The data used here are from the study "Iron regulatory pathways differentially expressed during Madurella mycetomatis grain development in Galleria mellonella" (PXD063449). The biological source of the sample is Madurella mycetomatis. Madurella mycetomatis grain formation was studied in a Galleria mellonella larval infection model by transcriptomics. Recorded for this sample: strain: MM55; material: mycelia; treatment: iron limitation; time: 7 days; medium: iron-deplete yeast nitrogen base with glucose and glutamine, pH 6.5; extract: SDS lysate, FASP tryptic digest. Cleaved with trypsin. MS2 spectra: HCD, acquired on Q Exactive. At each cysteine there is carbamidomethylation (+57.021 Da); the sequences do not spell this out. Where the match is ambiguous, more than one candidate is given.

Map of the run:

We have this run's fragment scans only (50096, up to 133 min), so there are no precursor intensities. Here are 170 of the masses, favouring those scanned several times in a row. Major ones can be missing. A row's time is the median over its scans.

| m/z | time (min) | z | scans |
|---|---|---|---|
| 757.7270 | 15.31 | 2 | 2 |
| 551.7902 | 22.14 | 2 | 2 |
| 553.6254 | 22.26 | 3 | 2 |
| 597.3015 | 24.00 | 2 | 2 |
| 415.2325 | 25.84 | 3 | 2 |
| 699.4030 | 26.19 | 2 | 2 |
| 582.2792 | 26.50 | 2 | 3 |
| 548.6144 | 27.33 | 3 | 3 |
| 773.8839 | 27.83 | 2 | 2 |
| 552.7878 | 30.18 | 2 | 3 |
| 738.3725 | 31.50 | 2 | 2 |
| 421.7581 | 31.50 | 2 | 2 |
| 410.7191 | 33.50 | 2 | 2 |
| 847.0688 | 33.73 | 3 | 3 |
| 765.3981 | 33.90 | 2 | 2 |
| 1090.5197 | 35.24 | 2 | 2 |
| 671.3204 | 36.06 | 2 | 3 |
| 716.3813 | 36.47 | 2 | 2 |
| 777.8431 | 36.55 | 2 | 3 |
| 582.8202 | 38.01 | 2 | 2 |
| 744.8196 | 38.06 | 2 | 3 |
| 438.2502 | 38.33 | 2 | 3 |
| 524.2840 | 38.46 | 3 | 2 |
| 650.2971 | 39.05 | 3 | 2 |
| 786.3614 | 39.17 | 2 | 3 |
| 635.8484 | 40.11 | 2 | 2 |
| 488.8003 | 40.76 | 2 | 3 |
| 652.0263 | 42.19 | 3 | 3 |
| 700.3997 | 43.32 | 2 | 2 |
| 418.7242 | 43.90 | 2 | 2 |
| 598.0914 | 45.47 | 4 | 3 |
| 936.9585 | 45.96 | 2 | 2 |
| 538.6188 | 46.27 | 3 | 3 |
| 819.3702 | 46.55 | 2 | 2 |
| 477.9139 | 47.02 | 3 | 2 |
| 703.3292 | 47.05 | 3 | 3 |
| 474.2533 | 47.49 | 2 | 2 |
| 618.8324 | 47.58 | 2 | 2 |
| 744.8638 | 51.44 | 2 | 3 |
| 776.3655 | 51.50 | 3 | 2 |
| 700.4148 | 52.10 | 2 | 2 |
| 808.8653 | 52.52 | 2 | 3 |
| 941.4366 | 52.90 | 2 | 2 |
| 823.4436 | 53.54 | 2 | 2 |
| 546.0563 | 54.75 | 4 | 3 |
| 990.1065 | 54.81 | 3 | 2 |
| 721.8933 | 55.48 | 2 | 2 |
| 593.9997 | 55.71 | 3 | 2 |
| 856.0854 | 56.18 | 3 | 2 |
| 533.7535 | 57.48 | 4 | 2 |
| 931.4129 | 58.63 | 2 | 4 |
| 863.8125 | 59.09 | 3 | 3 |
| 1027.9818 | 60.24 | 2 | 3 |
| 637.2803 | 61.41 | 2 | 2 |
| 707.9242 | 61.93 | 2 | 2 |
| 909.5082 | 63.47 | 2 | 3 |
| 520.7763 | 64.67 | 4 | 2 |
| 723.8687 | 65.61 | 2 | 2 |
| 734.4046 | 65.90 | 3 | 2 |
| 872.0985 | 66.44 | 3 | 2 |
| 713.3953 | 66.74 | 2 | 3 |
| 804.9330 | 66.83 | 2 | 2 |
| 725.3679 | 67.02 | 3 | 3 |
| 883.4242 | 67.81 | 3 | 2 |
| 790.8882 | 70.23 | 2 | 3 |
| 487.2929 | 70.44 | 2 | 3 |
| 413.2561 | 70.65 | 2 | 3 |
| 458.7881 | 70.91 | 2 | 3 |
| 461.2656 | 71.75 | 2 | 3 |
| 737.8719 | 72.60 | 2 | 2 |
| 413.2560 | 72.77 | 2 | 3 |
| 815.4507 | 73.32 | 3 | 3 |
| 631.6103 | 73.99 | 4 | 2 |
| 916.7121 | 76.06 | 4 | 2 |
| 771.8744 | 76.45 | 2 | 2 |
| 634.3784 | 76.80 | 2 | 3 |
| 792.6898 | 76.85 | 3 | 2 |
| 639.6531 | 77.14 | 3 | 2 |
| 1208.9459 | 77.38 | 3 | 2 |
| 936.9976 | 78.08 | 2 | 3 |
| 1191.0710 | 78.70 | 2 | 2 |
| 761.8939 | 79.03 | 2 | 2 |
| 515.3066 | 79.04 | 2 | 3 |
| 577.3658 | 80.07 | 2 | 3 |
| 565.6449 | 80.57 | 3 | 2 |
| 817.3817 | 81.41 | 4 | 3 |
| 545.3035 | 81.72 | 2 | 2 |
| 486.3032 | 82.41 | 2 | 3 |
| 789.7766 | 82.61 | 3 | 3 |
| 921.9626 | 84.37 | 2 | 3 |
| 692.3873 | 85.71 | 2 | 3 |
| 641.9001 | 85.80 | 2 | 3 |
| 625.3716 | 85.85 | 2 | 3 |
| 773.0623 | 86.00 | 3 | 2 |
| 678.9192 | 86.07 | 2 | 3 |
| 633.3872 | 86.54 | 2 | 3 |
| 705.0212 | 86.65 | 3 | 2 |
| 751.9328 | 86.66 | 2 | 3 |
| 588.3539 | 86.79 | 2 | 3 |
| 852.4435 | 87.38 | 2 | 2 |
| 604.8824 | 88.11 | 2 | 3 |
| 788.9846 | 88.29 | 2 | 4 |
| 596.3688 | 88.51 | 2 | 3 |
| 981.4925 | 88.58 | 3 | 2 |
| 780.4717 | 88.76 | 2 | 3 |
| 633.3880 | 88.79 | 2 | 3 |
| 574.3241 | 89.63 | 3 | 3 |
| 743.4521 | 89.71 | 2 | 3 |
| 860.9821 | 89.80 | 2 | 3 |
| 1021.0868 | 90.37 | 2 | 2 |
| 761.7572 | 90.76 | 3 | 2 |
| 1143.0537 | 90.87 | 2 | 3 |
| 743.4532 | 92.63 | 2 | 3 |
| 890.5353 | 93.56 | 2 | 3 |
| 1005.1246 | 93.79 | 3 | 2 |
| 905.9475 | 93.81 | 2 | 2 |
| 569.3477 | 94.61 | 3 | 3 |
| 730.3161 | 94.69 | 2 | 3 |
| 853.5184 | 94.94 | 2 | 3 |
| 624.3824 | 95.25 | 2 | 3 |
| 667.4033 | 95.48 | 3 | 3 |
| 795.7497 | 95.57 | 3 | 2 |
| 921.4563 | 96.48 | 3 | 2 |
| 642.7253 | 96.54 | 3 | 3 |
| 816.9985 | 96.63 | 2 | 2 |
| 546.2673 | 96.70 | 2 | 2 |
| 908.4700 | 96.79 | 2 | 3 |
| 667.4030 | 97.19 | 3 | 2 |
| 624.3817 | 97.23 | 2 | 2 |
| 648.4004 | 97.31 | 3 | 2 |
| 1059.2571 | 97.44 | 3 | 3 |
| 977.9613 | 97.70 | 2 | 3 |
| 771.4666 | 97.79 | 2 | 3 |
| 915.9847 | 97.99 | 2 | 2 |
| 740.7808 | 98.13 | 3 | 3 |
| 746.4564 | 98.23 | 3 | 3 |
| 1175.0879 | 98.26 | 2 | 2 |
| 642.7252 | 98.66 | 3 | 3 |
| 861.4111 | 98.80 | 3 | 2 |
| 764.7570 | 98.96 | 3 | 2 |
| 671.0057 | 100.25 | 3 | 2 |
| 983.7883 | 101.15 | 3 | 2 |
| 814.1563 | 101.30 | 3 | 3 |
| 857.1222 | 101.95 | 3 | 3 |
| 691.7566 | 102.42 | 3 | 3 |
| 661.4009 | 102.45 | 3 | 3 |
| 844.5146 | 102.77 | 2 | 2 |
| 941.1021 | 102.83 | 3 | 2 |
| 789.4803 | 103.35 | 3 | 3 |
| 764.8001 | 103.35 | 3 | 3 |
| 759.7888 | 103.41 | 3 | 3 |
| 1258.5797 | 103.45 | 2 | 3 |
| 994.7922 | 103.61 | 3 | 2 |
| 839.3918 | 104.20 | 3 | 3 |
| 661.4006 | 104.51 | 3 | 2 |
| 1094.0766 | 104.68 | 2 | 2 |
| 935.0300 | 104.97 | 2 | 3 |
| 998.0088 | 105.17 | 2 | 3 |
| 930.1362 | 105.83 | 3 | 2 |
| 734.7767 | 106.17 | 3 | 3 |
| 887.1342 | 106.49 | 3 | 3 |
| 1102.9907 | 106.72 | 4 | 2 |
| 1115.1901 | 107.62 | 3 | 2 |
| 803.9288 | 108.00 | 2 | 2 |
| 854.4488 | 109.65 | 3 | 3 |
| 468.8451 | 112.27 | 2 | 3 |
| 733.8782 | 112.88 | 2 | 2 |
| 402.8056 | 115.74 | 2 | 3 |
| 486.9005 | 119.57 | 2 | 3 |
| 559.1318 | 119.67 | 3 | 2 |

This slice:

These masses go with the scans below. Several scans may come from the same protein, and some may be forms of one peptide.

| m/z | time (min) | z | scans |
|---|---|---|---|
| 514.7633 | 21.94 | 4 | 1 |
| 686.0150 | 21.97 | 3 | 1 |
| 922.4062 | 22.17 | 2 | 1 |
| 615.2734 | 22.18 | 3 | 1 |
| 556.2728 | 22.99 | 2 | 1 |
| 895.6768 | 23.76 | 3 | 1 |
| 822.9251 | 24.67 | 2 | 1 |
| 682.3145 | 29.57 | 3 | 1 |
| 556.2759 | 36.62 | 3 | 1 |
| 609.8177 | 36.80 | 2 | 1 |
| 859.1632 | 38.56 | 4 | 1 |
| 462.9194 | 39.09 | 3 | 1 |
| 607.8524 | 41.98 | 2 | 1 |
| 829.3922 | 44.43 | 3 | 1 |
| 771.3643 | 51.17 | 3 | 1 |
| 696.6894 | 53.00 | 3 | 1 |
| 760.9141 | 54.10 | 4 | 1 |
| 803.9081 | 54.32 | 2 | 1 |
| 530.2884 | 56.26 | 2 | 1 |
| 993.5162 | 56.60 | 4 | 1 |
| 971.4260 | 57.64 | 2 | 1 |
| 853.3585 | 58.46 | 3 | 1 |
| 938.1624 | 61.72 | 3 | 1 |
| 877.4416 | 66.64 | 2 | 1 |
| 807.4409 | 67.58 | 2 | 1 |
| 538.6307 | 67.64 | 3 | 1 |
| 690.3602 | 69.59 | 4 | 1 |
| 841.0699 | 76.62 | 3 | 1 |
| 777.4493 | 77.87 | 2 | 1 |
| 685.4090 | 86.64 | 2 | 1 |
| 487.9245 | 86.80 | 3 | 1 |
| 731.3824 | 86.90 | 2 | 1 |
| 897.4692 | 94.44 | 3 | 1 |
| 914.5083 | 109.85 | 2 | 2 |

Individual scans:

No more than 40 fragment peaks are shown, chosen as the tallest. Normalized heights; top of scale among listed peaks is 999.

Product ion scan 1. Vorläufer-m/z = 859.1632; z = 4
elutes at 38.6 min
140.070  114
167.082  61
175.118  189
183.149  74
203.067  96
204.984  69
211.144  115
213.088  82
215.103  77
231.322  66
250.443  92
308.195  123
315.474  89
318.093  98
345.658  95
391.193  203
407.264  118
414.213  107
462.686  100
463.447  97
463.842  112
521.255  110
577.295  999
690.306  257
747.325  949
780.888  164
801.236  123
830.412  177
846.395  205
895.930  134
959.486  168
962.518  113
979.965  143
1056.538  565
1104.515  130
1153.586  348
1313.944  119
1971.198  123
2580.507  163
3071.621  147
Peak annotations: 175.118 is y1, 391.193 is y3, 690.306 is y6, 345.658 is y6^2+, 747.325 is y7, 846.395 is y8, 959.486 is y9, 1056.538 is y10, 1153.586 is y11, 577.295 is y11^2+, 895.930 is b17^2+, 213.088 is b2-H2O, 183.149 is internal PL-CO, 203.067 is internal SD, 211.144 is internal PL, 215.103 is internal DV, 308.195 is internal PPL, 318.093 is internal SDD, 407.264 is internal PPLV
Proposed sequence: ETPAEERPGPKPASVEDVSDDAPPLVGPSDSER selected as M+3
Estimated confidence: very likely
Source protein: Next to BRCA1 gene 1 protein (MMYC01_202256, A0A175WAK3)

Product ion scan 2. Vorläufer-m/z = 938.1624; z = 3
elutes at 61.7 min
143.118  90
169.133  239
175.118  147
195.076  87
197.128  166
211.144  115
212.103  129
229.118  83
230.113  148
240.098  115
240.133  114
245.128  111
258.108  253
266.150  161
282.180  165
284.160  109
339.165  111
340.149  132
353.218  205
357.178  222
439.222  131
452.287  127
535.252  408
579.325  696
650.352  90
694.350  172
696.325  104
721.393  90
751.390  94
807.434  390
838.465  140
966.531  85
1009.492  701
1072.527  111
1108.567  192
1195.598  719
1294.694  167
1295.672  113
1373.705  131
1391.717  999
Peak annotations: 175.118 is y1, 579.325 is y5, 694.350 is y6, 807.434 is y7, 1009.492 is y9, 1108.567 is y10, 1195.598 is y11, 1391.717 is y13, 258.108 is b2, 357.178 is b3, 1373.705 is y13-H2O, 240.098 is b2-H2O, 339.165 is b3-H2O, 340.149 is b3-NH3, 439.222 is b4-NH3, 696.325 is b6-H2O, 751.390 is b14-NH3^2+, 230.113 is a2, 169.133 is internal PV-CO, 197.128 is internal PV, 211.144 is internal PL, 229.118 is internal EV, 266.150 is internal PVS-H2O, 282.180 is internal PLA, 284.160 is internal PVS, 353.218 is internal PLAA, 452.287 is internal PLAAV
Proposed sequence: QEVVEEKPLAAVQPVSVSDLDAAYVR
Estimated confidence: very likely
Source protein: Next to BRCA1 gene 1 protein (MMYC01_202256, A0A175WAK3)

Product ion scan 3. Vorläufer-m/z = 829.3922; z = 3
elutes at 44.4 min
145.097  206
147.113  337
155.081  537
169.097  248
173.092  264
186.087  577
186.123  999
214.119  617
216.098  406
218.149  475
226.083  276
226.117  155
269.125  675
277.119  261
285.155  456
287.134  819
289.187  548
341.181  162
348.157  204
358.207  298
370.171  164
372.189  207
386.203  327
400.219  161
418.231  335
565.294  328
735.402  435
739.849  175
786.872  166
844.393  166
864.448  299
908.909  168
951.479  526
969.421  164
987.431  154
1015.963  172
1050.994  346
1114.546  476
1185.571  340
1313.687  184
Peak annotations: 147.113 is y1, 218.149 is y2, 289.187 is y3, 145.097 is y3^2+, 418.231 is y4, 565.294 is y5, 735.402 is y7, 864.448 is y8, 951.479 is y9, 1114.546 is y10, 1185.571 is y11, 1313.687 is y12, 786.872 is y15^2+, 844.393 is y16^2+, 908.909 is y17^2+, 1050.994 is y20^2+, 173.092 is b2, 287.134 is b3, 386.203 is b4, 400.219 is y4-H2O, 155.081 is b2-H2O, 269.125 is b3-H2O, 358.207 is a4, 186.087 is internal AN, 186.123 is internal NV-CO, 214.119 is internal NV, 216.098 is internal TN, 277.119 is internal FE, 285.155 is internal NVA, 348.157 is internal FEA, 372.189 is internal GDKA
Proposed sequence: ATNVANVEDSGDKAYSEGLFEAAK
Estimated confidence: near certain
Source protein: Clathrin heavy chain (MMYC01_202947, A0A175WAT4)

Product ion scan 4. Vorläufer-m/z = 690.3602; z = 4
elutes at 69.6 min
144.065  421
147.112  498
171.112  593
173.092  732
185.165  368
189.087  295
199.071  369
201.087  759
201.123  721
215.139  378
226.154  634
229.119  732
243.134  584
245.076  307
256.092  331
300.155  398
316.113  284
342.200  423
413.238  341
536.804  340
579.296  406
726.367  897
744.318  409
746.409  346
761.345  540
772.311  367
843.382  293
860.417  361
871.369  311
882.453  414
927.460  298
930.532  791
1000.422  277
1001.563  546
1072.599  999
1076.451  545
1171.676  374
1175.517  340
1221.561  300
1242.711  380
Peak annotations: 147.112 is y1, 930.532 is y8, 1001.563 is y9, 1072.599 is y10, 536.804 is y10^2+, 1171.676 is y11, 1242.711 is y12, 201.087 is b2, 316.113 is b3, 1076.451 is b9, 1175.517 is b10, 173.092 is a2, 300.155 is internal EVA, 342.200 is internal EVI, 413.238 is internal IEVA, 761.345 is internal PKNYEE
Proposed sequence: AEDPKNYEEVIEVAVAAGKNEELIK
Estimated confidence: very likely
Source protein: Clathrin heavy chain (MMYC01_202947, A0A175WAT4)

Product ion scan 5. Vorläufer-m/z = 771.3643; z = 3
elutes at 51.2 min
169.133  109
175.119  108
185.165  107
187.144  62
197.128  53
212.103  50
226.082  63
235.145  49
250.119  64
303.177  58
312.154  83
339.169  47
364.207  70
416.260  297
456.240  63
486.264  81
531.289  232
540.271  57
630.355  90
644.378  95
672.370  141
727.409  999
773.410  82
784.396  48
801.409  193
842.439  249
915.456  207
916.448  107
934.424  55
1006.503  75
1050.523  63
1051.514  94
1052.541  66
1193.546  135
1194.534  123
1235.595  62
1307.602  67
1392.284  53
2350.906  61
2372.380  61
Peak annotations: 175.119 is y1, 303.177 is y3, 416.260 is y4, 531.289 is y5, 630.355 is y6, 727.409 is y7, 364.207 is y7^2+, 842.439 is y8, 486.264 is b4, 672.370 is b6, 801.409 is b7, 915.456 is b8, 1193.546 is b10, 1307.602 is b11, 197.128 is b2-H2O, 187.144 is a2, 312.154 is internal DPV
Proposed sequence: TLRDSVENYDNYDPVDLAGR
Estimated confidence: near certain
Source protein: Clathrin heavy chain (MMYC01_202947, A0A175WAT4)

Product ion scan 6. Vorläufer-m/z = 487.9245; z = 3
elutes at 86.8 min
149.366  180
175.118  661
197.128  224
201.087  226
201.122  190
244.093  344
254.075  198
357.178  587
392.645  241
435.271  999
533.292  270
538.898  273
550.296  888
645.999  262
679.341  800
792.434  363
Peak annotations: 175.118 is y1, 435.271 is y3, 550.296 is y4, 679.341 is y5, 792.434 is y6, 357.178 is b3, 201.122 is a2, 201.087 is internal AE, 244.093 is internal DQ
Proposed sequence: LDQLAELEDFLR
Estimated confidence: near certain
Source protein: Clathrin heavy chain (MMYC01_202947, A0A175WAT4)

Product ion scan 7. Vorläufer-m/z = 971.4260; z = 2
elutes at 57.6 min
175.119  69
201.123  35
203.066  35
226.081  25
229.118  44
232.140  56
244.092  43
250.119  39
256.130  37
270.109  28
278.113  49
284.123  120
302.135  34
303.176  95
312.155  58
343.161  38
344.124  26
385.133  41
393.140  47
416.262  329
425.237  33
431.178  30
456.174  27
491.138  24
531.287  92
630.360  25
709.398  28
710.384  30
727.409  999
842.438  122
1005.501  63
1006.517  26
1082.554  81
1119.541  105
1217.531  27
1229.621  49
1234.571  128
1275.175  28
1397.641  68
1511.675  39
Compared with scan 5, the neutral mass is about 370.23 Da lighter. Recurring here: that scan's y1, y3, y4, y5, y6, y7 and y8. Shifted by that mass: that scan's b6 to 302.135 (b3 here), b7 to 431.178 (b4 here).
Peak annotations: 175.119 is y1, 232.140 is y2, 303.176 is y3, 416.262 is y4, 531.287 is y5, 630.360 is y6, 727.409 is y7, 842.438 is y8, 1005.501 is y9, 1119.541 is y10, 1234.571 is y11, 1397.641 is y12, 1511.675 is y13, 203.066 is b2, 302.135 is b3, 431.178 is b4, 709.398 is y7-H2O, 710.384 is y7-NH3, 1217.531 is y11-NH3, 284.123 is b3-H2O, 201.123 is internal VE-CO, 226.081 is internal EN-H2O, 229.118 is internal VE, 244.092 is internal EN, 250.119 is internal NY-CO, 278.113 is internal NY, 312.155 is internal DPV, 343.161 is internal VEN, 393.140 is internal NYD, 425.237 is internal PVDL
Proposed sequence: DSVENYDNYDPVDLAGR
Estimated confidence: near certain
Source protein: Clathrin heavy chain (MMYC01_202947, A0A175WAT4)

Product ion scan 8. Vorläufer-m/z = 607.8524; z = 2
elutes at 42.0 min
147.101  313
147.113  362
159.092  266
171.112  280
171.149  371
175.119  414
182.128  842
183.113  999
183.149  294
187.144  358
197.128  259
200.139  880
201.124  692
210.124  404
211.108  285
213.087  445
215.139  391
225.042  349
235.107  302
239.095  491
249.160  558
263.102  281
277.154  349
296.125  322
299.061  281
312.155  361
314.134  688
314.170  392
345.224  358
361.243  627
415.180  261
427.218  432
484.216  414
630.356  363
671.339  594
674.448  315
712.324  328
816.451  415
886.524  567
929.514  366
Peak annotations: 147.113 is y1, 361.243 is y3, 674.448 is y6, 886.524 is y8, 210.124 is b2-H2O, 211.108 is b2-NH3, 312.155 is b3-NH3, 200.139 is a2, 296.125 is internal TPD-H2O, 314.134 is internal TPD, 415.180 is internal TPDT, 427.218 is internal PDTL
Proposed sequence: QVTPDTLVTIK
Estimated confidence: likely
Source protein: Next to BRCA1 gene 1 protein (MMYC01_202256, A0A175WAK3), if the peptide is right

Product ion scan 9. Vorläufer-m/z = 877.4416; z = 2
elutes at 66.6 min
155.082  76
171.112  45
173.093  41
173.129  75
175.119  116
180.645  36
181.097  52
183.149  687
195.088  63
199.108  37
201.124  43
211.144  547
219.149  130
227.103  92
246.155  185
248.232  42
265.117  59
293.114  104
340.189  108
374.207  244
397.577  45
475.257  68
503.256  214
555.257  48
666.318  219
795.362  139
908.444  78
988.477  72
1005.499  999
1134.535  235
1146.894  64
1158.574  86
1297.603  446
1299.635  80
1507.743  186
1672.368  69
Peak annotations: 175.119 is y1, 246.155 is y2, 503.256 is y5, 666.318 is y6, 795.362 is y7, 908.444 is y8, 1005.499 is y9, 1134.535 is y10, 1297.603 is y11, 1507.743 is y13, 988.477 is y9-NH3, 219.149 is a2, 183.149 is internal PI-CO, 199.108 is internal EP-CO, 211.144 is internal PI, 227.103 is internal EP, 265.117 is internal YE-CO, 293.114 is internal YE, 340.189 is internal EPL, 374.207 is internal PIY
Proposed sequence: FVPIYEPLEYGAEAR
Estimated confidence: near certain
Source protein: Next to BRCA1 gene 1 protein (MMYC01_202256, A0A175WAK3)

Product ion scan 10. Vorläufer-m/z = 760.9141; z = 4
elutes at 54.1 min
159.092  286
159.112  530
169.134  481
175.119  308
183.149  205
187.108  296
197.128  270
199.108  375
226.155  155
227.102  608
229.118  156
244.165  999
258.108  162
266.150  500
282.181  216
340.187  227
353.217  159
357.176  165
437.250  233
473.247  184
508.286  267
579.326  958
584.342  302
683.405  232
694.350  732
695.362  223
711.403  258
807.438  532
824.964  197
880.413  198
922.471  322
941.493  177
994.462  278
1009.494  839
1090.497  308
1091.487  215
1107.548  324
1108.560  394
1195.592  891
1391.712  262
Peak annotations: 175.119 is y1, 437.250 is y3, 508.286 is y4, 579.326 is y5, 694.350 is y6, 807.438 is y7, 922.471 is y8, 1009.494 is y9, 1108.560 is y10, 1195.592 is y11, 1391.712 is y13, 584.342 is b5, 683.405 is b6, 941.493 is b8, 711.403 is b13^2+, 824.964 is b15^2+, 159.112 is internal VS-CO, 169.134 is internal PV-CO, 187.108 is internal VS, 197.128 is internal PV, 226.155 is internal KP, 229.118 is internal EV, 258.108 is internal QE, 282.181 is internal PLA, 353.217 is internal PLAA, 357.176 is internal QEV
Proposed sequence: VKQEVVEEKPLAAVQPVSVSDLDAAYVR selected as M+1
Estimated confidence: near certain
Source protein: Next to BRCA1 gene 1 protein (MMYC01_202256, A0A175WAK3)

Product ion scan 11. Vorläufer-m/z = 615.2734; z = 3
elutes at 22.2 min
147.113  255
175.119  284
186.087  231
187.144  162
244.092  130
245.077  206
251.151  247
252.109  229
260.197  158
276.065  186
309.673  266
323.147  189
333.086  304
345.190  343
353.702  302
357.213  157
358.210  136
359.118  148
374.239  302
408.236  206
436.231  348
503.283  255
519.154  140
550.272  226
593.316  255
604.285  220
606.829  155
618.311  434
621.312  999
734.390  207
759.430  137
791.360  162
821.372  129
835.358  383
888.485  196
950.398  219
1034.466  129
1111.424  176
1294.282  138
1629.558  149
Peak annotations: 147.113 is y1, 260.197 is y2, 374.239 is y3, 503.283 is y4, 618.311 is y5, 835.358 is y7, 950.398 is y8, 186.087 is b2, 436.231 is b4, 550.272 is b5, 621.312 is b6, 734.390 is b7, 357.213 is y3-NH3, 604.285 is b6-NH3, 408.236 is a4, 593.316 is a6, 244.092 is internal EN, 245.077 is internal DE, 251.151 is internal LH, 252.109 is internal HN, 276.065 is internal CD, 323.147 is internal HNA, 333.086 is internal CDG, 359.118 is internal DEN, 519.154 is internal CDEN
Proposed sequence: GQLHNAICDGCDENIK
Estimated confidence: near certain
Source protein: Next to BRCA1 gene 1 protein (MMYC01_202256, A0A175WAK3)

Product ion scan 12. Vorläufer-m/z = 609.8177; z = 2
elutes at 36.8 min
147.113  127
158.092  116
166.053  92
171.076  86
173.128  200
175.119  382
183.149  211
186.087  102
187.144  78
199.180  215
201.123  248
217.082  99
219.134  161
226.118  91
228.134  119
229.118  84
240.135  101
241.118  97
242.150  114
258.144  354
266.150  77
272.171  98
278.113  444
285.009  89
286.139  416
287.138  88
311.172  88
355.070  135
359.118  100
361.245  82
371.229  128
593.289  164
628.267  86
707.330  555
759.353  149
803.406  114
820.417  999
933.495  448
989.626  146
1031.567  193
Peak annotations: 175.119 is y1, 593.289 is y5, 707.330 is y6, 820.417 is y7, 933.495 is y8, 286.139 is b3, 158.092 is y1-NH3, 287.138 is y2-NH3, 258.144 is a3, 228.134 is internal IN
Proposed sequence: N[+0.9840]GIIINSTTER
Estimated confidence: very likely
Source protein: Next to BRCA1 gene 1 protein (MMYC01_202256, A0A175WAK3)

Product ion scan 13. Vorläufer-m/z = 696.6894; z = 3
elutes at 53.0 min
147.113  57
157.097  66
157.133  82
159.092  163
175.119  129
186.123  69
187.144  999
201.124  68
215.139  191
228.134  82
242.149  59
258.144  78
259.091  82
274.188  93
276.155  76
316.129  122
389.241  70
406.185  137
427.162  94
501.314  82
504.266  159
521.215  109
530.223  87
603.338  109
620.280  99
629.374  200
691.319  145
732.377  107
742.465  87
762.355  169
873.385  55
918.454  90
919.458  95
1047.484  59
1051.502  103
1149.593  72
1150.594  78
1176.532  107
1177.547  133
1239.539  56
Peak annotations: 175.119 is y1, 406.185 is y3, 521.215 is y4, 620.280 is y5, 691.319 is y6, 762.355 is y7, 1239.539 is y11, 873.385 is y8-NH3, 157.133 is a2
Proposed sequence: LATTLVHLADYQAAVDCAR
Estimated confidence: very likely
Source protein: Clathrin heavy chain (MMYC01_202947, A0A175WAT4)
Further peaks fit a co-eluting peptide: TIEEWEVDIEK [z=2] - 147.113 is y1, 215.139 is b2, 276.155 is y2, 389.241 is y3, 504.266 is y4, 603.338 is y5, 732.377 is y6, 918.454 is y7, 1176.532 is y9

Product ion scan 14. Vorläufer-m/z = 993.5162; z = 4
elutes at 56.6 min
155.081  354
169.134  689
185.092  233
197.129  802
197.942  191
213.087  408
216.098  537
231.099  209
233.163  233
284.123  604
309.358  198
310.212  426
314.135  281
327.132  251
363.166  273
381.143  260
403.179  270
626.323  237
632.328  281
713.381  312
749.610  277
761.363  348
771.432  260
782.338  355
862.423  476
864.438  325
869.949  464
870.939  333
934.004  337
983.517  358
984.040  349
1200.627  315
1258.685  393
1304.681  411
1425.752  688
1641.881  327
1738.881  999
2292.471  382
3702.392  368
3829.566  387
Peak annotations: 632.328 is y5, 761.363 is y6, 862.423 is y7, 1200.627 is y10, 1425.752 is y13, 713.381 is y13^2+, 1738.881 is y16, 869.949 is y16^2+, 934.004 is y17^2+, 983.517 is y18^2+, 403.179 is b4, 155.081 is b2-H2O, 284.123 is b3-H2O, 310.212 is internal PVL, 314.135 is internal PSE, 363.166 is internal FTN
Proposed sequence: ATETNSSPVLFTNVQTVVDVKPSEPAGPIKTEQEEVK selected as M+2
Estimated confidence: very likely
Source protein: Next to BRCA1 gene 1 protein (MMYC01_202256, A0A175WAK3)

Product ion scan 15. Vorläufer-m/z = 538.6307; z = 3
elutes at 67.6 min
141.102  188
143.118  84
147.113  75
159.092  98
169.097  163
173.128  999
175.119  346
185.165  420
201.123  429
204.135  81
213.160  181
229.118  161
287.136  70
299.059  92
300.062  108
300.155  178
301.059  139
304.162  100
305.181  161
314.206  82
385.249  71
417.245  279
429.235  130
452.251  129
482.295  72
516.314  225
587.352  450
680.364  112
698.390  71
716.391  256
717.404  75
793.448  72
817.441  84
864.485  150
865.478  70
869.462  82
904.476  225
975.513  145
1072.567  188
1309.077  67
Peak annotations: 175.119 is y1, 304.162 is y2, 417.245 is y3, 516.314 is y4, 587.352 is y5, 716.391 is y6, 817.441 is y7, 904.476 is y8, 975.513 is y9, 1072.567 is y10, 201.123 is b2, 314.206 is b3, 429.235 is b4, 287.136 is y2-NH3, 698.390 is y6-H2O, 173.128 is a2, 141.102 is internal PA-CO, 169.097 is internal PA, 185.165 is internal VI-CO, 213.160 is internal VI, 229.118 is internal LD, 300.155 is internal EAV
Proposed sequence: SILDIPASTEAVIER
Estimated confidence: near certain
Source protein: Next to BRCA1 gene 1 protein (MMYC01_202256, A0A175WAK3)

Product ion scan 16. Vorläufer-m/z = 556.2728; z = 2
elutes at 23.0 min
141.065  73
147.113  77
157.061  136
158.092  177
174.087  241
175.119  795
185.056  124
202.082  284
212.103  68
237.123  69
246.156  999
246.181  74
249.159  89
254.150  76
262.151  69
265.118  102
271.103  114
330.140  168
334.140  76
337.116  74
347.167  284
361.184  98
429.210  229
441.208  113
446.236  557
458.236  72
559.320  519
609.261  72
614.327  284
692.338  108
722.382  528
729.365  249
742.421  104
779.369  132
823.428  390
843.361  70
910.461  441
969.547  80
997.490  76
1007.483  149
Peak annotations: 175.119 is y1, 347.167 is y3, 446.236 is y4, 559.320 is y5, 722.382 is y6, 823.428 is y7, 910.461 is y8, 997.490 is y9, 202.082 is b2, 158.092 is y1-NH3, 330.140 is y3-NH3, 429.210 is y4-NH3, 185.056 is b2-NH3, 271.103 is b3-H2O, 174.087 is a2, 237.123 is internal TY-CO, 265.118 is internal TY
Proposed sequence: NSSTYIVGDR
Estimated confidence: near certain
Source protein: Next to BRCA1 gene 1 protein (MMYC01_202256, A0A175WAK3)

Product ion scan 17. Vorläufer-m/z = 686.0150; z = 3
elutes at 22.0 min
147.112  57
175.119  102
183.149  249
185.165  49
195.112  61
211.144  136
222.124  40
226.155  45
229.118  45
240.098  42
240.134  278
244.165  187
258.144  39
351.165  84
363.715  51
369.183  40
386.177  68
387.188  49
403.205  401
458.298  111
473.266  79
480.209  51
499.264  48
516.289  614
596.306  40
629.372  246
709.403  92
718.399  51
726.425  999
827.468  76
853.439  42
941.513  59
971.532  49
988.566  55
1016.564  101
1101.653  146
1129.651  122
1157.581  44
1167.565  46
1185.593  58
Peak annotations: 175.119 is y1, 403.205 is y4, 516.289 is y5, 629.372 is y6, 726.425 is y7, 363.715 is y7^2+, 827.468 is y8, 941.513 is y9, 1185.593 is y11, 258.144 is b2, 387.188 is b3, 386.177 is y4-NH3, 499.264 is y5-NH3, 709.403 is y7-NH3, 1167.565 is y11-H2O, 240.134 is b2-H2O, 853.439 is b7-H2O, 183.149 is internal PI-CO, 211.144 is internal PI, 229.118 is internal VE
Proposed sequence: EKEQEKVEDNTPILGGNR
Estimated confidence: near certain
Source protein: Clathrin heavy chain (MMYC01_202947, A0A175WAT4)

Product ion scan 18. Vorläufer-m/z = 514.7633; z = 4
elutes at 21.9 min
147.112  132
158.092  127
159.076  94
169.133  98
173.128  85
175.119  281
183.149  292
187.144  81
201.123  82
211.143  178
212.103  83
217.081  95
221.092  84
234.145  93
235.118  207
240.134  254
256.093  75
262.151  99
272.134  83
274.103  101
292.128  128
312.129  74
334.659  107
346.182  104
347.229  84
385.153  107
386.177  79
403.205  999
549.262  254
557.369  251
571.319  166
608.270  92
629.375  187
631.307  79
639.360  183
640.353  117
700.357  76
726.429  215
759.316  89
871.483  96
The same neutral mass as scan 17, at another charge and at about the same time. Shared peaks include that scan's y1, y4, y6 and y7.
Peak annotations: 175.119 is y1, 346.182 is y3, 403.205 is y4, 629.375 is y6, 726.429 is y7, 158.092 is y1-NH3, 272.134 is y2-NH3, 386.177 is y4-NH3, 240.134 is b2-H2O, 549.262 is b9-H2O^2+, 183.149 is internal PI-CO, 211.143 is internal PI
Proposed sequence: EKEQEKVEDNTPILGGNR
Estimated confidence: very likely
Source protein: Clathrin heavy chain (MMYC01_202947, A0A175WAT4)

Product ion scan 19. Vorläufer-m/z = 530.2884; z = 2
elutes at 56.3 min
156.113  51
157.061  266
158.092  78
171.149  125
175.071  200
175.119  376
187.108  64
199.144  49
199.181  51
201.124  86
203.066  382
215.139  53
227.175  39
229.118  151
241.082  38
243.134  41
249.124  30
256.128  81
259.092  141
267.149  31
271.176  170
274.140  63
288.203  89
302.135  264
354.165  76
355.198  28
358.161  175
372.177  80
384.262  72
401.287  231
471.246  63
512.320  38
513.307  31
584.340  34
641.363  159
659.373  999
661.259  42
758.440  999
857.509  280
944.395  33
Peak annotations: 175.119 is y1, 288.203 is y2, 401.287 is y3, 659.373 is y5, 758.440 is y6, 857.509 is y7, 203.066 is b2, 302.135 is b3, 158.092 is y1-NH3, 271.176 is y2-NH3, 384.262 is y3-NH3, 512.320 is y4-H2O, 513.307 is y4-NH3, 641.363 is y5-H2O, 175.071 is a2, 274.140 is a3, 171.149 is internal VV-CO, 199.144 is internal VV, 199.181 is internal LL-CO, 201.124 is internal VE-CO, 215.139 is internal EL-CO, 227.175 is internal LL, 229.118 is internal VE, 241.082 is internal EE-H2O, 243.134 is internal EL, 259.092 is internal EE, 354.165 is internal EEL-H2O, 358.161 is internal VEE, 372.177 is internal EEL, 471.246 is internal VEEL
Proposed sequence: SDVVEELLR
Estimated confidence: near certain
Source protein: Clathrin heavy chain (MMYC01_202947, A0A175WAT4)

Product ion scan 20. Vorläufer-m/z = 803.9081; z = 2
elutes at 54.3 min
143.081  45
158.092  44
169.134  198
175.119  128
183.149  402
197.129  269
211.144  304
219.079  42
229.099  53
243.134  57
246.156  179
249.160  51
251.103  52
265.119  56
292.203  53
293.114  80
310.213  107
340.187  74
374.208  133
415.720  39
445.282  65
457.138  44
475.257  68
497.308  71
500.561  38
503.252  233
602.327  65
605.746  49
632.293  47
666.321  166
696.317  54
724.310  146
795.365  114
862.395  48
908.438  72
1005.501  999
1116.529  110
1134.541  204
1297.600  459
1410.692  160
Compared with scan 9, the neutral mass is about 147.07 Da lighter. The peaks in common include scan 9's y2, y5, y6, y7, y8, y9, y10 and y11.
Peak annotations: 175.119 is y1, 246.156 is y2, 503.252 is y5, 666.321 is y6, 795.365 is y7, 908.438 is y8, 1005.501 is y9, 1134.541 is y10, 1297.600 is y11, 1410.692 is y12, 197.129 is b2, 310.213 is b3, 602.327 is b5, 158.092 is y1-NH3, 1116.529 is y10-H2O, 292.203 is b3-H2O, 169.134 is a2, 183.149 is internal PI-CO, 211.144 is internal PI, 243.134 is internal LE, 265.119 is internal YE-CO, 293.114 is internal YE, 340.187 is internal EPL, 374.208 is internal PIY
Proposed sequence: VPIYEPLEYGAEAR
Estimated confidence: near certain
Source protein: Next to BRCA1 gene 1 protein (MMYC01_202256, A0A175WAK3)

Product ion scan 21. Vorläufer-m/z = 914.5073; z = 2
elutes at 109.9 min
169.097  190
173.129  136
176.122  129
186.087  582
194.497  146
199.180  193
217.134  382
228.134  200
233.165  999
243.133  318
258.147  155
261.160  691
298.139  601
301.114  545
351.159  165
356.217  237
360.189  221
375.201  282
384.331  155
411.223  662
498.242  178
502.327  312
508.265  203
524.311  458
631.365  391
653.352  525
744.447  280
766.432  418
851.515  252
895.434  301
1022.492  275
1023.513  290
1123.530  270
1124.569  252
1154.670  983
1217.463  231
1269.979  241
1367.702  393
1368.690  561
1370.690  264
Peak annotations: 502.327 is y4, 631.365 is y5, 744.447 is y6, 1154.670 is y10, 261.160 is b2, 375.201 is b3, 258.147 is y2-H2O, 233.165 is a2, 298.139 is internal PAE, 301.114 is internal NAD, 356.217 is internal ELI, 411.223 is internal LPAE, 524.311 is internal PAELI, 653.352 is internal PAELIE
Proposed sequence: FLNADLPAELIELLEK
Estimated confidence: very likely
Source protein: Clathrin heavy chain (MMYC01_202947, A0A175WAT4)

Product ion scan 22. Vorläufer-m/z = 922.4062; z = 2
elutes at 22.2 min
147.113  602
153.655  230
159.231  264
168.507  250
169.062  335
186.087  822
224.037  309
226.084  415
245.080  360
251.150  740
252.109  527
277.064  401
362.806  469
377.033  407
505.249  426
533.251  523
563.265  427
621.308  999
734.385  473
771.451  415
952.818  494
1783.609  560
Same neutral mass as scan 11, in a different charge state and at about the same time. The peaks in common include scan 11's b2, b6, b7 and y1.
Peak annotations: 147.113 is y1, 186.087 is b2, 621.308 is b6, 734.385 is b7, 169.062 is b2-NH3, 533.251 is b5-NH3
Proposed sequence: GQLHNAICDGCDENIK
Estimated confidence: very likely
Source protein: Next to BRCA1 gene 1 protein (MMYC01_202256, A0A175WAK3)

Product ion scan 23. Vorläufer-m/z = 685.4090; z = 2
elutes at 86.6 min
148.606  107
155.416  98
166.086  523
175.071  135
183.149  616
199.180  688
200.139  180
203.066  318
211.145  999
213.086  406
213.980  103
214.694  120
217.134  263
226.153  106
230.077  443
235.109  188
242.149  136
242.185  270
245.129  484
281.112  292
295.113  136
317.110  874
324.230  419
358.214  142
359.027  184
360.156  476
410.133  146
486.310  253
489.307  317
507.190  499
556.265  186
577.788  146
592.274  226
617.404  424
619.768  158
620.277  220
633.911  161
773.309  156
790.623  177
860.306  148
Peak annotations: 489.307 is y4, 617.404 is y5, 203.066 is b2, 317.110 is b3, 175.071 is a2
Proposed sequence: SDNLPLIKPFLL
Estimated confidence: toss-up
Source protein: Clathrin heavy chain (MMYC01_202947, A0A175WAT4), if the peptide is right

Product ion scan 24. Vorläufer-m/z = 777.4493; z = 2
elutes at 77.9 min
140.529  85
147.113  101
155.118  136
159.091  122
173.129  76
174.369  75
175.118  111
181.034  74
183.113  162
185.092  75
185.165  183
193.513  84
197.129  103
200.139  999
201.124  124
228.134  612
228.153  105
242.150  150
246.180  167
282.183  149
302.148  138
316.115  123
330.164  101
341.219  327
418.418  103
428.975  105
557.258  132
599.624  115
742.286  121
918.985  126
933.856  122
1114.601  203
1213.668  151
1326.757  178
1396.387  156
Peak annotations: 147.113 is y1, 246.180 is y2, 1114.601 is y10, 1213.668 is y11, 1326.757 is y12, 228.134 is b2, 341.219 is b3, 200.139 is a2, 242.150 is internal QL, 316.115 is internal DAE
Proposed sequence: NLIVDAEQLQALVK
Estimated confidence: very likely
Source protein: Clathrin heavy chain (MMYC01_202947, A0A175WAT4)

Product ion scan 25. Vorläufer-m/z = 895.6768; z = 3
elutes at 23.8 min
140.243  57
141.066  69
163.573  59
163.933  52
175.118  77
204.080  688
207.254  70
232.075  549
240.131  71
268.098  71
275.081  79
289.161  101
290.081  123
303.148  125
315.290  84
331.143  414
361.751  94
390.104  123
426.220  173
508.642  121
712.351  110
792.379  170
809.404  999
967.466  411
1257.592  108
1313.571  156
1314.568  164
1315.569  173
Peak annotations: 175.118 is y1, 289.161 is y2, 426.220 is y3, 712.351 is y6, 809.404 is y7, 967.466 is y9, 1313.571 is y12, 232.075 is b2, 331.143 is b3, 792.379 is y7-NH3, 204.080 is a2, 303.148 is a3, 275.081 is internal CN, 290.081 is internal CE, 1314.568 is y12 isotope, 1315.569 is y12 2nd isotope
Proposed sequence: CAVCNDTDFCEGCEASPANTHNR
Estimated confidence: very likely
Source protein: Next to BRCA1 gene 1 protein (MMYC01_202256, A0A175WAK3)

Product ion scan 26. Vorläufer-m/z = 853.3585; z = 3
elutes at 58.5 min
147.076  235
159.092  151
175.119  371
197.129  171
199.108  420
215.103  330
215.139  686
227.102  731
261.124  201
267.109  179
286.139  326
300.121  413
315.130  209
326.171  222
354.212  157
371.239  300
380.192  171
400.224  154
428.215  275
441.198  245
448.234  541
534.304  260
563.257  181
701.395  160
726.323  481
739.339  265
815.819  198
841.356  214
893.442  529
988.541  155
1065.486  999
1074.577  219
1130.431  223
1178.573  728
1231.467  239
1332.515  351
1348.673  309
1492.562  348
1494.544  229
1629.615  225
Peak annotations: 175.119 is y1, 448.234 is y3, 563.257 is y4, 726.323 is y5, 841.356 is y6, 1130.431 is y8, 1231.467 is y9, 1332.515 is y10, 1492.562 is y11, 1629.615 is y12, 215.139 is a2, 326.171 is internal PEV, 441.198 is internal PEVD
Proposed sequence: ELPEVDFVHCTTCEDYDLCR
Estimated confidence: near certain
Source protein: Next to BRCA1 gene 1 protein (MMYC01_202256, A0A175WAK3)
Further peaks fit a co-eluting peptide: VDAAGLLGDTEEYPVR [z=2] - 215.103 is b2, 286.139 is b3, 371.239 is y3, 534.304 is y4, 893.442 is y7, 1065.486 is y9, 1178.573 is y10, 1348.673 is y12

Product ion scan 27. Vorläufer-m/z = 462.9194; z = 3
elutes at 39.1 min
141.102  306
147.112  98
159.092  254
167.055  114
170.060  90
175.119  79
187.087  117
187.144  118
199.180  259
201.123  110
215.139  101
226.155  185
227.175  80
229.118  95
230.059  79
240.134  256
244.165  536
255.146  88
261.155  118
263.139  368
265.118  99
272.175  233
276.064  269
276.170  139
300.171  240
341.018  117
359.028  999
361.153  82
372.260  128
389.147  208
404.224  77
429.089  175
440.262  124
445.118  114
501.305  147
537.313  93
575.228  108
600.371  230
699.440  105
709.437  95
Peak annotations: 147.112 is y1, 244.165 is y2, 372.260 is y3, 501.305 is y4, 600.371 is y5, 699.440 is y6, 300.171 is b2, 575.228 is b4, 226.155 is y2-H2O, 272.175 is a2, 389.147 is internal CDI, 159.092 is imm(W)
Proposed sequence: LWCDIVVEKPK
Estimated confidence: near certain
Source protein: Next to BRCA1 gene 1 protein (MMYC01_202256, A0A175WAK3)

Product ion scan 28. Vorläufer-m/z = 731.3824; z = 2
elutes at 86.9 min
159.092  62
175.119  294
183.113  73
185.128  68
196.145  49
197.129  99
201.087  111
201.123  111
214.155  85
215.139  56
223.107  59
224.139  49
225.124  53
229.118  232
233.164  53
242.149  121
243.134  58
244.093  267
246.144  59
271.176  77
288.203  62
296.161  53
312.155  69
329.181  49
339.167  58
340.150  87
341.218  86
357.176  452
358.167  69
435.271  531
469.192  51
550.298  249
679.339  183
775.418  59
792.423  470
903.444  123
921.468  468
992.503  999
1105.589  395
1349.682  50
Same neutral mass as scan 6, in a different charge state and at about the same time. Shared peaks include scan 6's b3, y1, y3, y4, y5 and y6.
Peak annotations: 175.119 is y1, 288.203 is y2, 435.271 is y3, 550.298 is y4, 679.339 is y5, 792.423 is y6, 921.468 is y7, 992.503 is y8, 1105.589 is y9, 229.118 is b2, 357.176 is b3, 271.176 is y2-NH3, 339.167 is b3-H2O, 340.150 is b3-NH3, 201.123 is a2, 329.181 is a3, 185.128 is internal LA, 201.087 is internal AE, 214.155 is internal QL-CO, 215.139 is internal EL-CO, 225.124 is internal EL-H2O, 242.149 is internal QL, 243.134 is internal EL, 244.093 is internal DQ
Proposed sequence: LDQLAELEDFLR
Estimated confidence: near certain
Source protein: Clathrin heavy chain (MMYC01_202947, A0A175WAT4)

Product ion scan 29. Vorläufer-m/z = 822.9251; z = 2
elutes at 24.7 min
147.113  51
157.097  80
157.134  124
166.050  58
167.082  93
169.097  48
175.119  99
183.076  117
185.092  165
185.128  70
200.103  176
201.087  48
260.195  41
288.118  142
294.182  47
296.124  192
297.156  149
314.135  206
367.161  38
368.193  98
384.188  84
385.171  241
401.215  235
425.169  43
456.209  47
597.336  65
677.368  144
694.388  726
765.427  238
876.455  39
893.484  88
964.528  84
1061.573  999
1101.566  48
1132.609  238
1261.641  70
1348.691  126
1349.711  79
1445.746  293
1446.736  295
Peak annotations: 175.119 is y1, 401.215 is y3, 597.336 is y5, 694.388 is y6, 765.427 is y7, 893.484 is y8, 964.528 is y9, 1061.573 is y10, 1132.609 is y11, 1348.691 is y13, 1445.746 is y14, 200.103 is b2, 297.156 is b3, 384.188 is b4, 677.368 is y6-NH3, 876.455 is y8-NH3, 183.076 is b2-NH3, 367.161 is b4-NH3, 157.097 is internal PS-CO, 167.082 is internal PS-H2O, 169.097 is internal AP, 185.092 is internal PS, 201.087 is internal EA, 288.118 is internal SEA, 294.182 is internal PPV, 296.124 is internal PSE-H2O, 314.135 is internal PSE, 368.193 is internal APAQ, 385.171 is internal PSEA
Proposed sequence: AQPSEAPAQAPPVPER
Estimated confidence: very likely
Source protein: Next to BRCA1 gene 1 protein (MMYC01_202256, A0A175WAK3)

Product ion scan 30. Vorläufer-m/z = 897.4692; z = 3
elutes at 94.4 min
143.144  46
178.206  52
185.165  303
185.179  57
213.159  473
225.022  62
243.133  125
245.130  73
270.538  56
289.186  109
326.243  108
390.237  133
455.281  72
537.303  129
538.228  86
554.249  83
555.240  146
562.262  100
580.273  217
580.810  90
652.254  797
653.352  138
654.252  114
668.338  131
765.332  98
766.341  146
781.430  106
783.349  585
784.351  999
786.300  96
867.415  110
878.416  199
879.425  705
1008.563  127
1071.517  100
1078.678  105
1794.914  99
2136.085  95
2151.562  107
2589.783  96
Peak annotations: 289.186 is y3, 390.237 is y4, 537.303 is y5, 668.338 is y6, 781.430 is y7, 1008.563 is y9, 213.159 is b2, 326.243 is b3, 455.281 is b4, 2136.085 is b19-H2O, 185.165 is a2
Proposed sequence: IVLEPSPFSDNQNLQNLLMFTAAK
Estimated confidence: very likely
Source protein: Clathrin heavy chain (MMYC01_202947, A0A175WAT4)

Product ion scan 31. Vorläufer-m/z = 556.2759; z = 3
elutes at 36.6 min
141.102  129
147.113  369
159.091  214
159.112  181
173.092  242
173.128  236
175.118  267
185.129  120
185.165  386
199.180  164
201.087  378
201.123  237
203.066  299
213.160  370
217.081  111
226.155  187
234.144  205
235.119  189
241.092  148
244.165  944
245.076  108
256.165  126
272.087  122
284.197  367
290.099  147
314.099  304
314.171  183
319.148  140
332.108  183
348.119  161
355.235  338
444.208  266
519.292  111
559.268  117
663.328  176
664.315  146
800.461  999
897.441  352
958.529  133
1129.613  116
Peak annotations: 147.113 is y1, 244.165 is y2, 559.268 is y5, 800.461 is y7, 226.155 is y2-H2O, 159.112 is a2, 272.087 is internal SDS-H2O, 290.099 is internal SDS, 444.208 is internal KAED
Proposed sequence: VSDSIDSYIKAEDPK
Estimated confidence: very likely
Source protein: Clathrin heavy chain (MMYC01_202947, A0A175WAT4)

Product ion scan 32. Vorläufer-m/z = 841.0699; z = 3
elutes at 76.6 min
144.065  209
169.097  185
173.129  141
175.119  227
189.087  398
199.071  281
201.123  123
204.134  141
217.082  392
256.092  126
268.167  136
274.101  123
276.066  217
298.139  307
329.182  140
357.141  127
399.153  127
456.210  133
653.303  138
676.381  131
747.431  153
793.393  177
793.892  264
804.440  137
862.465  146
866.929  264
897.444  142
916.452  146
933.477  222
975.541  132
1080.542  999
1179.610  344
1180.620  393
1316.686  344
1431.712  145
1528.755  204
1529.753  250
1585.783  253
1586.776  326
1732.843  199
Peak annotations: 175.119 is y1, 676.381 is y5, 804.440 is y6, 933.477 is y7, 1080.542 is y8, 1179.610 is y9, 1316.686 is y10, 1431.712 is y11, 1528.755 is y12, 1585.783 is y13, 793.393 is y13^2+, 1732.843 is y14, 866.929 is y14^2+, 916.452 is y15^2+, 217.082 is b2, 199.071 is b2-H2O, 298.139 is b3-H2O, 189.087 is a2, 173.129 is internal TV-CO, 201.123 is internal TV, 256.092 is internal TDG-H2O, 274.101 is internal TDG, 793.892 is y13^2+ isotope, 1180.620 is y9 isotope, 1529.753 is y12 isotope, 1586.776 is y13 isotope
Proposed sequence: DTVTDGTVFGPDHVFEQTWTLR
Estimated confidence: near certain
Source protein: Next to BRCA1 gene 1 protein (MMYC01_202256, A0A175WAK3)

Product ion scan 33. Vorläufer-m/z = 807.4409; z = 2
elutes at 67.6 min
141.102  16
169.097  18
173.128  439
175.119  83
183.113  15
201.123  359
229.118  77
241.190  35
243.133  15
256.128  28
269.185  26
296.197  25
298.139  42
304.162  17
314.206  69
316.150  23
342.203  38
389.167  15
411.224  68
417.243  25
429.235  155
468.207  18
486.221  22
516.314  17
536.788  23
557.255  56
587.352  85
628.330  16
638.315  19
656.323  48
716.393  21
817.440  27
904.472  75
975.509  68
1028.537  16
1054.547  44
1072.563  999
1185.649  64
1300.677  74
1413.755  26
The same neutral mass as scan 15, at another charge and at about the same time. Shared peaks include scan 15's y3, y4, y5, y6, y7, y8, y9 and y10.
Peak annotations: 175.119 is y1, 304.162 is y2, 417.243 is y3, 516.314 is y4, 587.352 is y5, 716.393 is y6, 817.440 is y7, 904.472 is y8, 975.509 is y9, 1072.563 is y10, 536.788 is y10^2+, 1185.649 is y11, 1300.677 is y12, 1413.755 is y13, 201.123 is b2, 314.206 is b3, 429.235 is b4, 1054.547 is y10-H2O, 183.113 is b2-H2O, 296.197 is b3-H2O, 411.224 is b4-H2O, 173.128 is a2, 141.102 is internal PA-CO, 169.097 is internal PA, 229.118 is internal LD, 243.133 is internal IE, 256.128 is internal PAS, 342.203 is internal ILD, 389.167 is internal ASTE, 486.221 is internal PASTE, 557.255 is internal PASTEA
Proposed sequence: SILDIPASTEAVIER
Estimated confidence: near certain
Source protein: Next to BRCA1 gene 1 protein (MMYC01_202256, A0A175WAK3)

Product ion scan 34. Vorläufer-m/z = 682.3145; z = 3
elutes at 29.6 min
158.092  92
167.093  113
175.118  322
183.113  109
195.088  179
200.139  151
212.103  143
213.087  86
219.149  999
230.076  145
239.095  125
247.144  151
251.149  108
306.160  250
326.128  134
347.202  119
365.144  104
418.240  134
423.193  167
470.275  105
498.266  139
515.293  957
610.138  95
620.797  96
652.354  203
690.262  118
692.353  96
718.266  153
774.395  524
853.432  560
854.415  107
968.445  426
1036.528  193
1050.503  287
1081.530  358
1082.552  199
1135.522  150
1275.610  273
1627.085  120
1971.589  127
Peak annotations: 175.118 is y1, 347.202 is y3, 418.240 is y4, 515.293 is y5, 652.354 is y6, 853.432 is y8, 968.445 is y9, 1081.530 is y10, 1275.610 is y12, 247.144 is b2, 158.092 is y1-NH3, 498.266 is y5-NH3, 219.149 is a2, 167.093 is internal GH-CO, 195.088 is internal GH, 230.076 is internal GGD, 251.149 is internal HL, 326.128 is internal MGH
Proposed sequence: FVGGDYMGHLDSNHPAATR
Estimated confidence: near certain
Source protein: Next to BRCA1 gene 1 protein (MMYC01_202256, A0A175WAK3)

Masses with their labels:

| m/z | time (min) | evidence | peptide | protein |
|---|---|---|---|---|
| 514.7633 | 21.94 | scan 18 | EKEQEKVEDNTPILGGNR | Clathrin heavy chain (A0A175WAT4) |
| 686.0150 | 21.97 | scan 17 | EKEQEKVEDNTPILGGNR | Clathrin heavy chain (A0A175WAT4) |
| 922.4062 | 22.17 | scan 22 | GQLHNAICDGCDENIK | Next to BRCA1 gene 1 protein (A0A175WAK3) |
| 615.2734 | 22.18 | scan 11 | GQLHNAICDGCDENIK | Next to BRCA1 gene 1 protein (A0A175WAK3) |
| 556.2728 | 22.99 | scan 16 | NSSTYIVGDR | Next to BRCA1 gene 1 protein (A0A175WAK3) |
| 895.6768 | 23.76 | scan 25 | CAVCNDTDFCEGCEASPANTHNR | Next to BRCA1 gene 1 protein (A0A175WAK3) |
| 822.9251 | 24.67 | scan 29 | AQPSEAPAQAPPVPER | Next to BRCA1 gene 1 protein (A0A175WAK3) |
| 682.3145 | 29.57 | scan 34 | FVGGDYMGHLDSNHPAATR | Next to BRCA1 gene 1 protein (A0A175WAK3) |
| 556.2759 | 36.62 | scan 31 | VSDSIDSYIKAEDPK | Clathrin heavy chain (A0A175WAT4) |
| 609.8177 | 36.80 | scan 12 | N[+0.9840]GIIINSTTER | Next to BRCA1 gene 1 protein (A0A175WAK3) |
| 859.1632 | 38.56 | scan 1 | ETPAEERPGPKPASVEDVSDDAPPLVGPSDSER selected as M+3 | Next to BRCA1 gene 1 protein (A0A175WAK3) |
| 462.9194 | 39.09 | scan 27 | LWCDIVVEKPK | Next to BRCA1 gene 1 protein (A0A175WAK3) |
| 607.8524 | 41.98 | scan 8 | QVTPDTLVTIK (uncertain) | Next to BRCA1 gene 1 protein (A0A175WAK3), if the peptide is right |
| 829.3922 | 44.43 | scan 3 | ATNVANVEDSGDKAYSEGLFEAAK | Clathrin heavy chain (A0A175WAT4) |
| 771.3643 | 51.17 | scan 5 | TLRDSVENYDNYDPVDLAGR | Clathrin heavy chain (A0A175WAT4) |
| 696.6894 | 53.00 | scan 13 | LATTLVHLADYQAAVDCAR | Clathrin heavy chain (A0A175WAT4) |
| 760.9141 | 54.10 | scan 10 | VKQEVVEEKPLAAVQPVSVSDLDAAYVR selected as M+1 | Next to BRCA1 gene 1 protein (A0A175WAK3) |
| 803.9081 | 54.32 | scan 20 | VPIYEPLEYGAEAR | Next to BRCA1 gene 1 protein (A0A175WAK3) |
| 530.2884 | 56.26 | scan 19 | SDVVEELLR | Clathrin heavy chain (A0A175WAT4) |
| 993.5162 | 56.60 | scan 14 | ATETNSSPVLFTNVQTVVDVKPSEPAGPIKTEQEEVK selected as M+2 | Next to BRCA1 gene 1 protein (A0A175WAK3) |
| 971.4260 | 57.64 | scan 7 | DSVENYDNYDPVDLAGR | Clathrin heavy chain (A0A175WAT4) |
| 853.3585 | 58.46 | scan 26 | ELPEVDFVHCTTCEDYDLCR | Next to BRCA1 gene 1 protein (A0A175WAK3) |
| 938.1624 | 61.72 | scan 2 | QEVVEEKPLAAVQPVSVSDLDAAYVR | Next to BRCA1 gene 1 protein (A0A175WAK3) |
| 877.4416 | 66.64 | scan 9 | FVPIYEPLEYGAEAR | Next to BRCA1 gene 1 protein (A0A175WAK3) |
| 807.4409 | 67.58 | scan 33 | SILDIPASTEAVIER | Next to BRCA1 gene 1 protein (A0A175WAK3) |
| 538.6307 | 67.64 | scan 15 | SILDIPASTEAVIER | Next to BRCA1 gene 1 protein (A0A175WAK3) |
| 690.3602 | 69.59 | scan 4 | AEDPKNYEEVIEVAVAAGKNEELIK | Clathrin heavy chain (A0A175WAT4) |
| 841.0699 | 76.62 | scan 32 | DTVTDGTVFGPDHVFEQTWTLR | Next to BRCA1 gene 1 protein (A0A175WAK3) |
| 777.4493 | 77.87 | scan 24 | NLIVDAEQLQALVK | Clathrin heavy chain (A0A175WAT4) |
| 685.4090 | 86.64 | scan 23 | SDNLPLIKPFLL (uncertain) | Clathrin heavy chain (A0A175WAT4), if the peptide is right |
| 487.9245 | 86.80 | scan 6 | LDQLAELEDFLR | Clathrin heavy chain (A0A175WAT4) |
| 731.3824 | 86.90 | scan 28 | LDQLAELEDFLR | Clathrin heavy chain (A0A175WAT4) |
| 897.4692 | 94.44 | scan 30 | IVLEPSPFSDNQNLQNLLMFTAAK | Clathrin heavy chain (A0A175WAT4) |
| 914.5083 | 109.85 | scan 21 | FLNADLPAELIELLEK | Clathrin heavy chain (A0A175WAT4) |

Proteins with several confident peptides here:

- Scans 1, 2, 9, 10, 11, 12, 14, 15, 16, 20, 22, 25, 26, 27, 29, 32, 33 and 34: 16 peptides of Next to BRCA1 gene 1 protein (MMYC01_202256, A0A175WAK3). These scans cover residues 44-58, 98-130, 274-284, 293-308, 330-349, 387-402, 433-447, 471-480, 483-505, 551-637, 652-670 and 724-734 of its 840 residues. Scan 8 may belong here too.
- Scans 3, 4, 5, 6, 7, 13, 17, 18, 19, 21, 24, 28, 30 and 31: 12 peptides of Clathrin heavy chain (MMYC01_202947, A0A175WAT4). These scans cover residues 1003-1042, 1129-1163, 1188-1223, 1235-1253, 1283-1296, 1487-1506, 1555-1563 and 1632-1649 of its 1680 residues. Scan 23 may belong here too.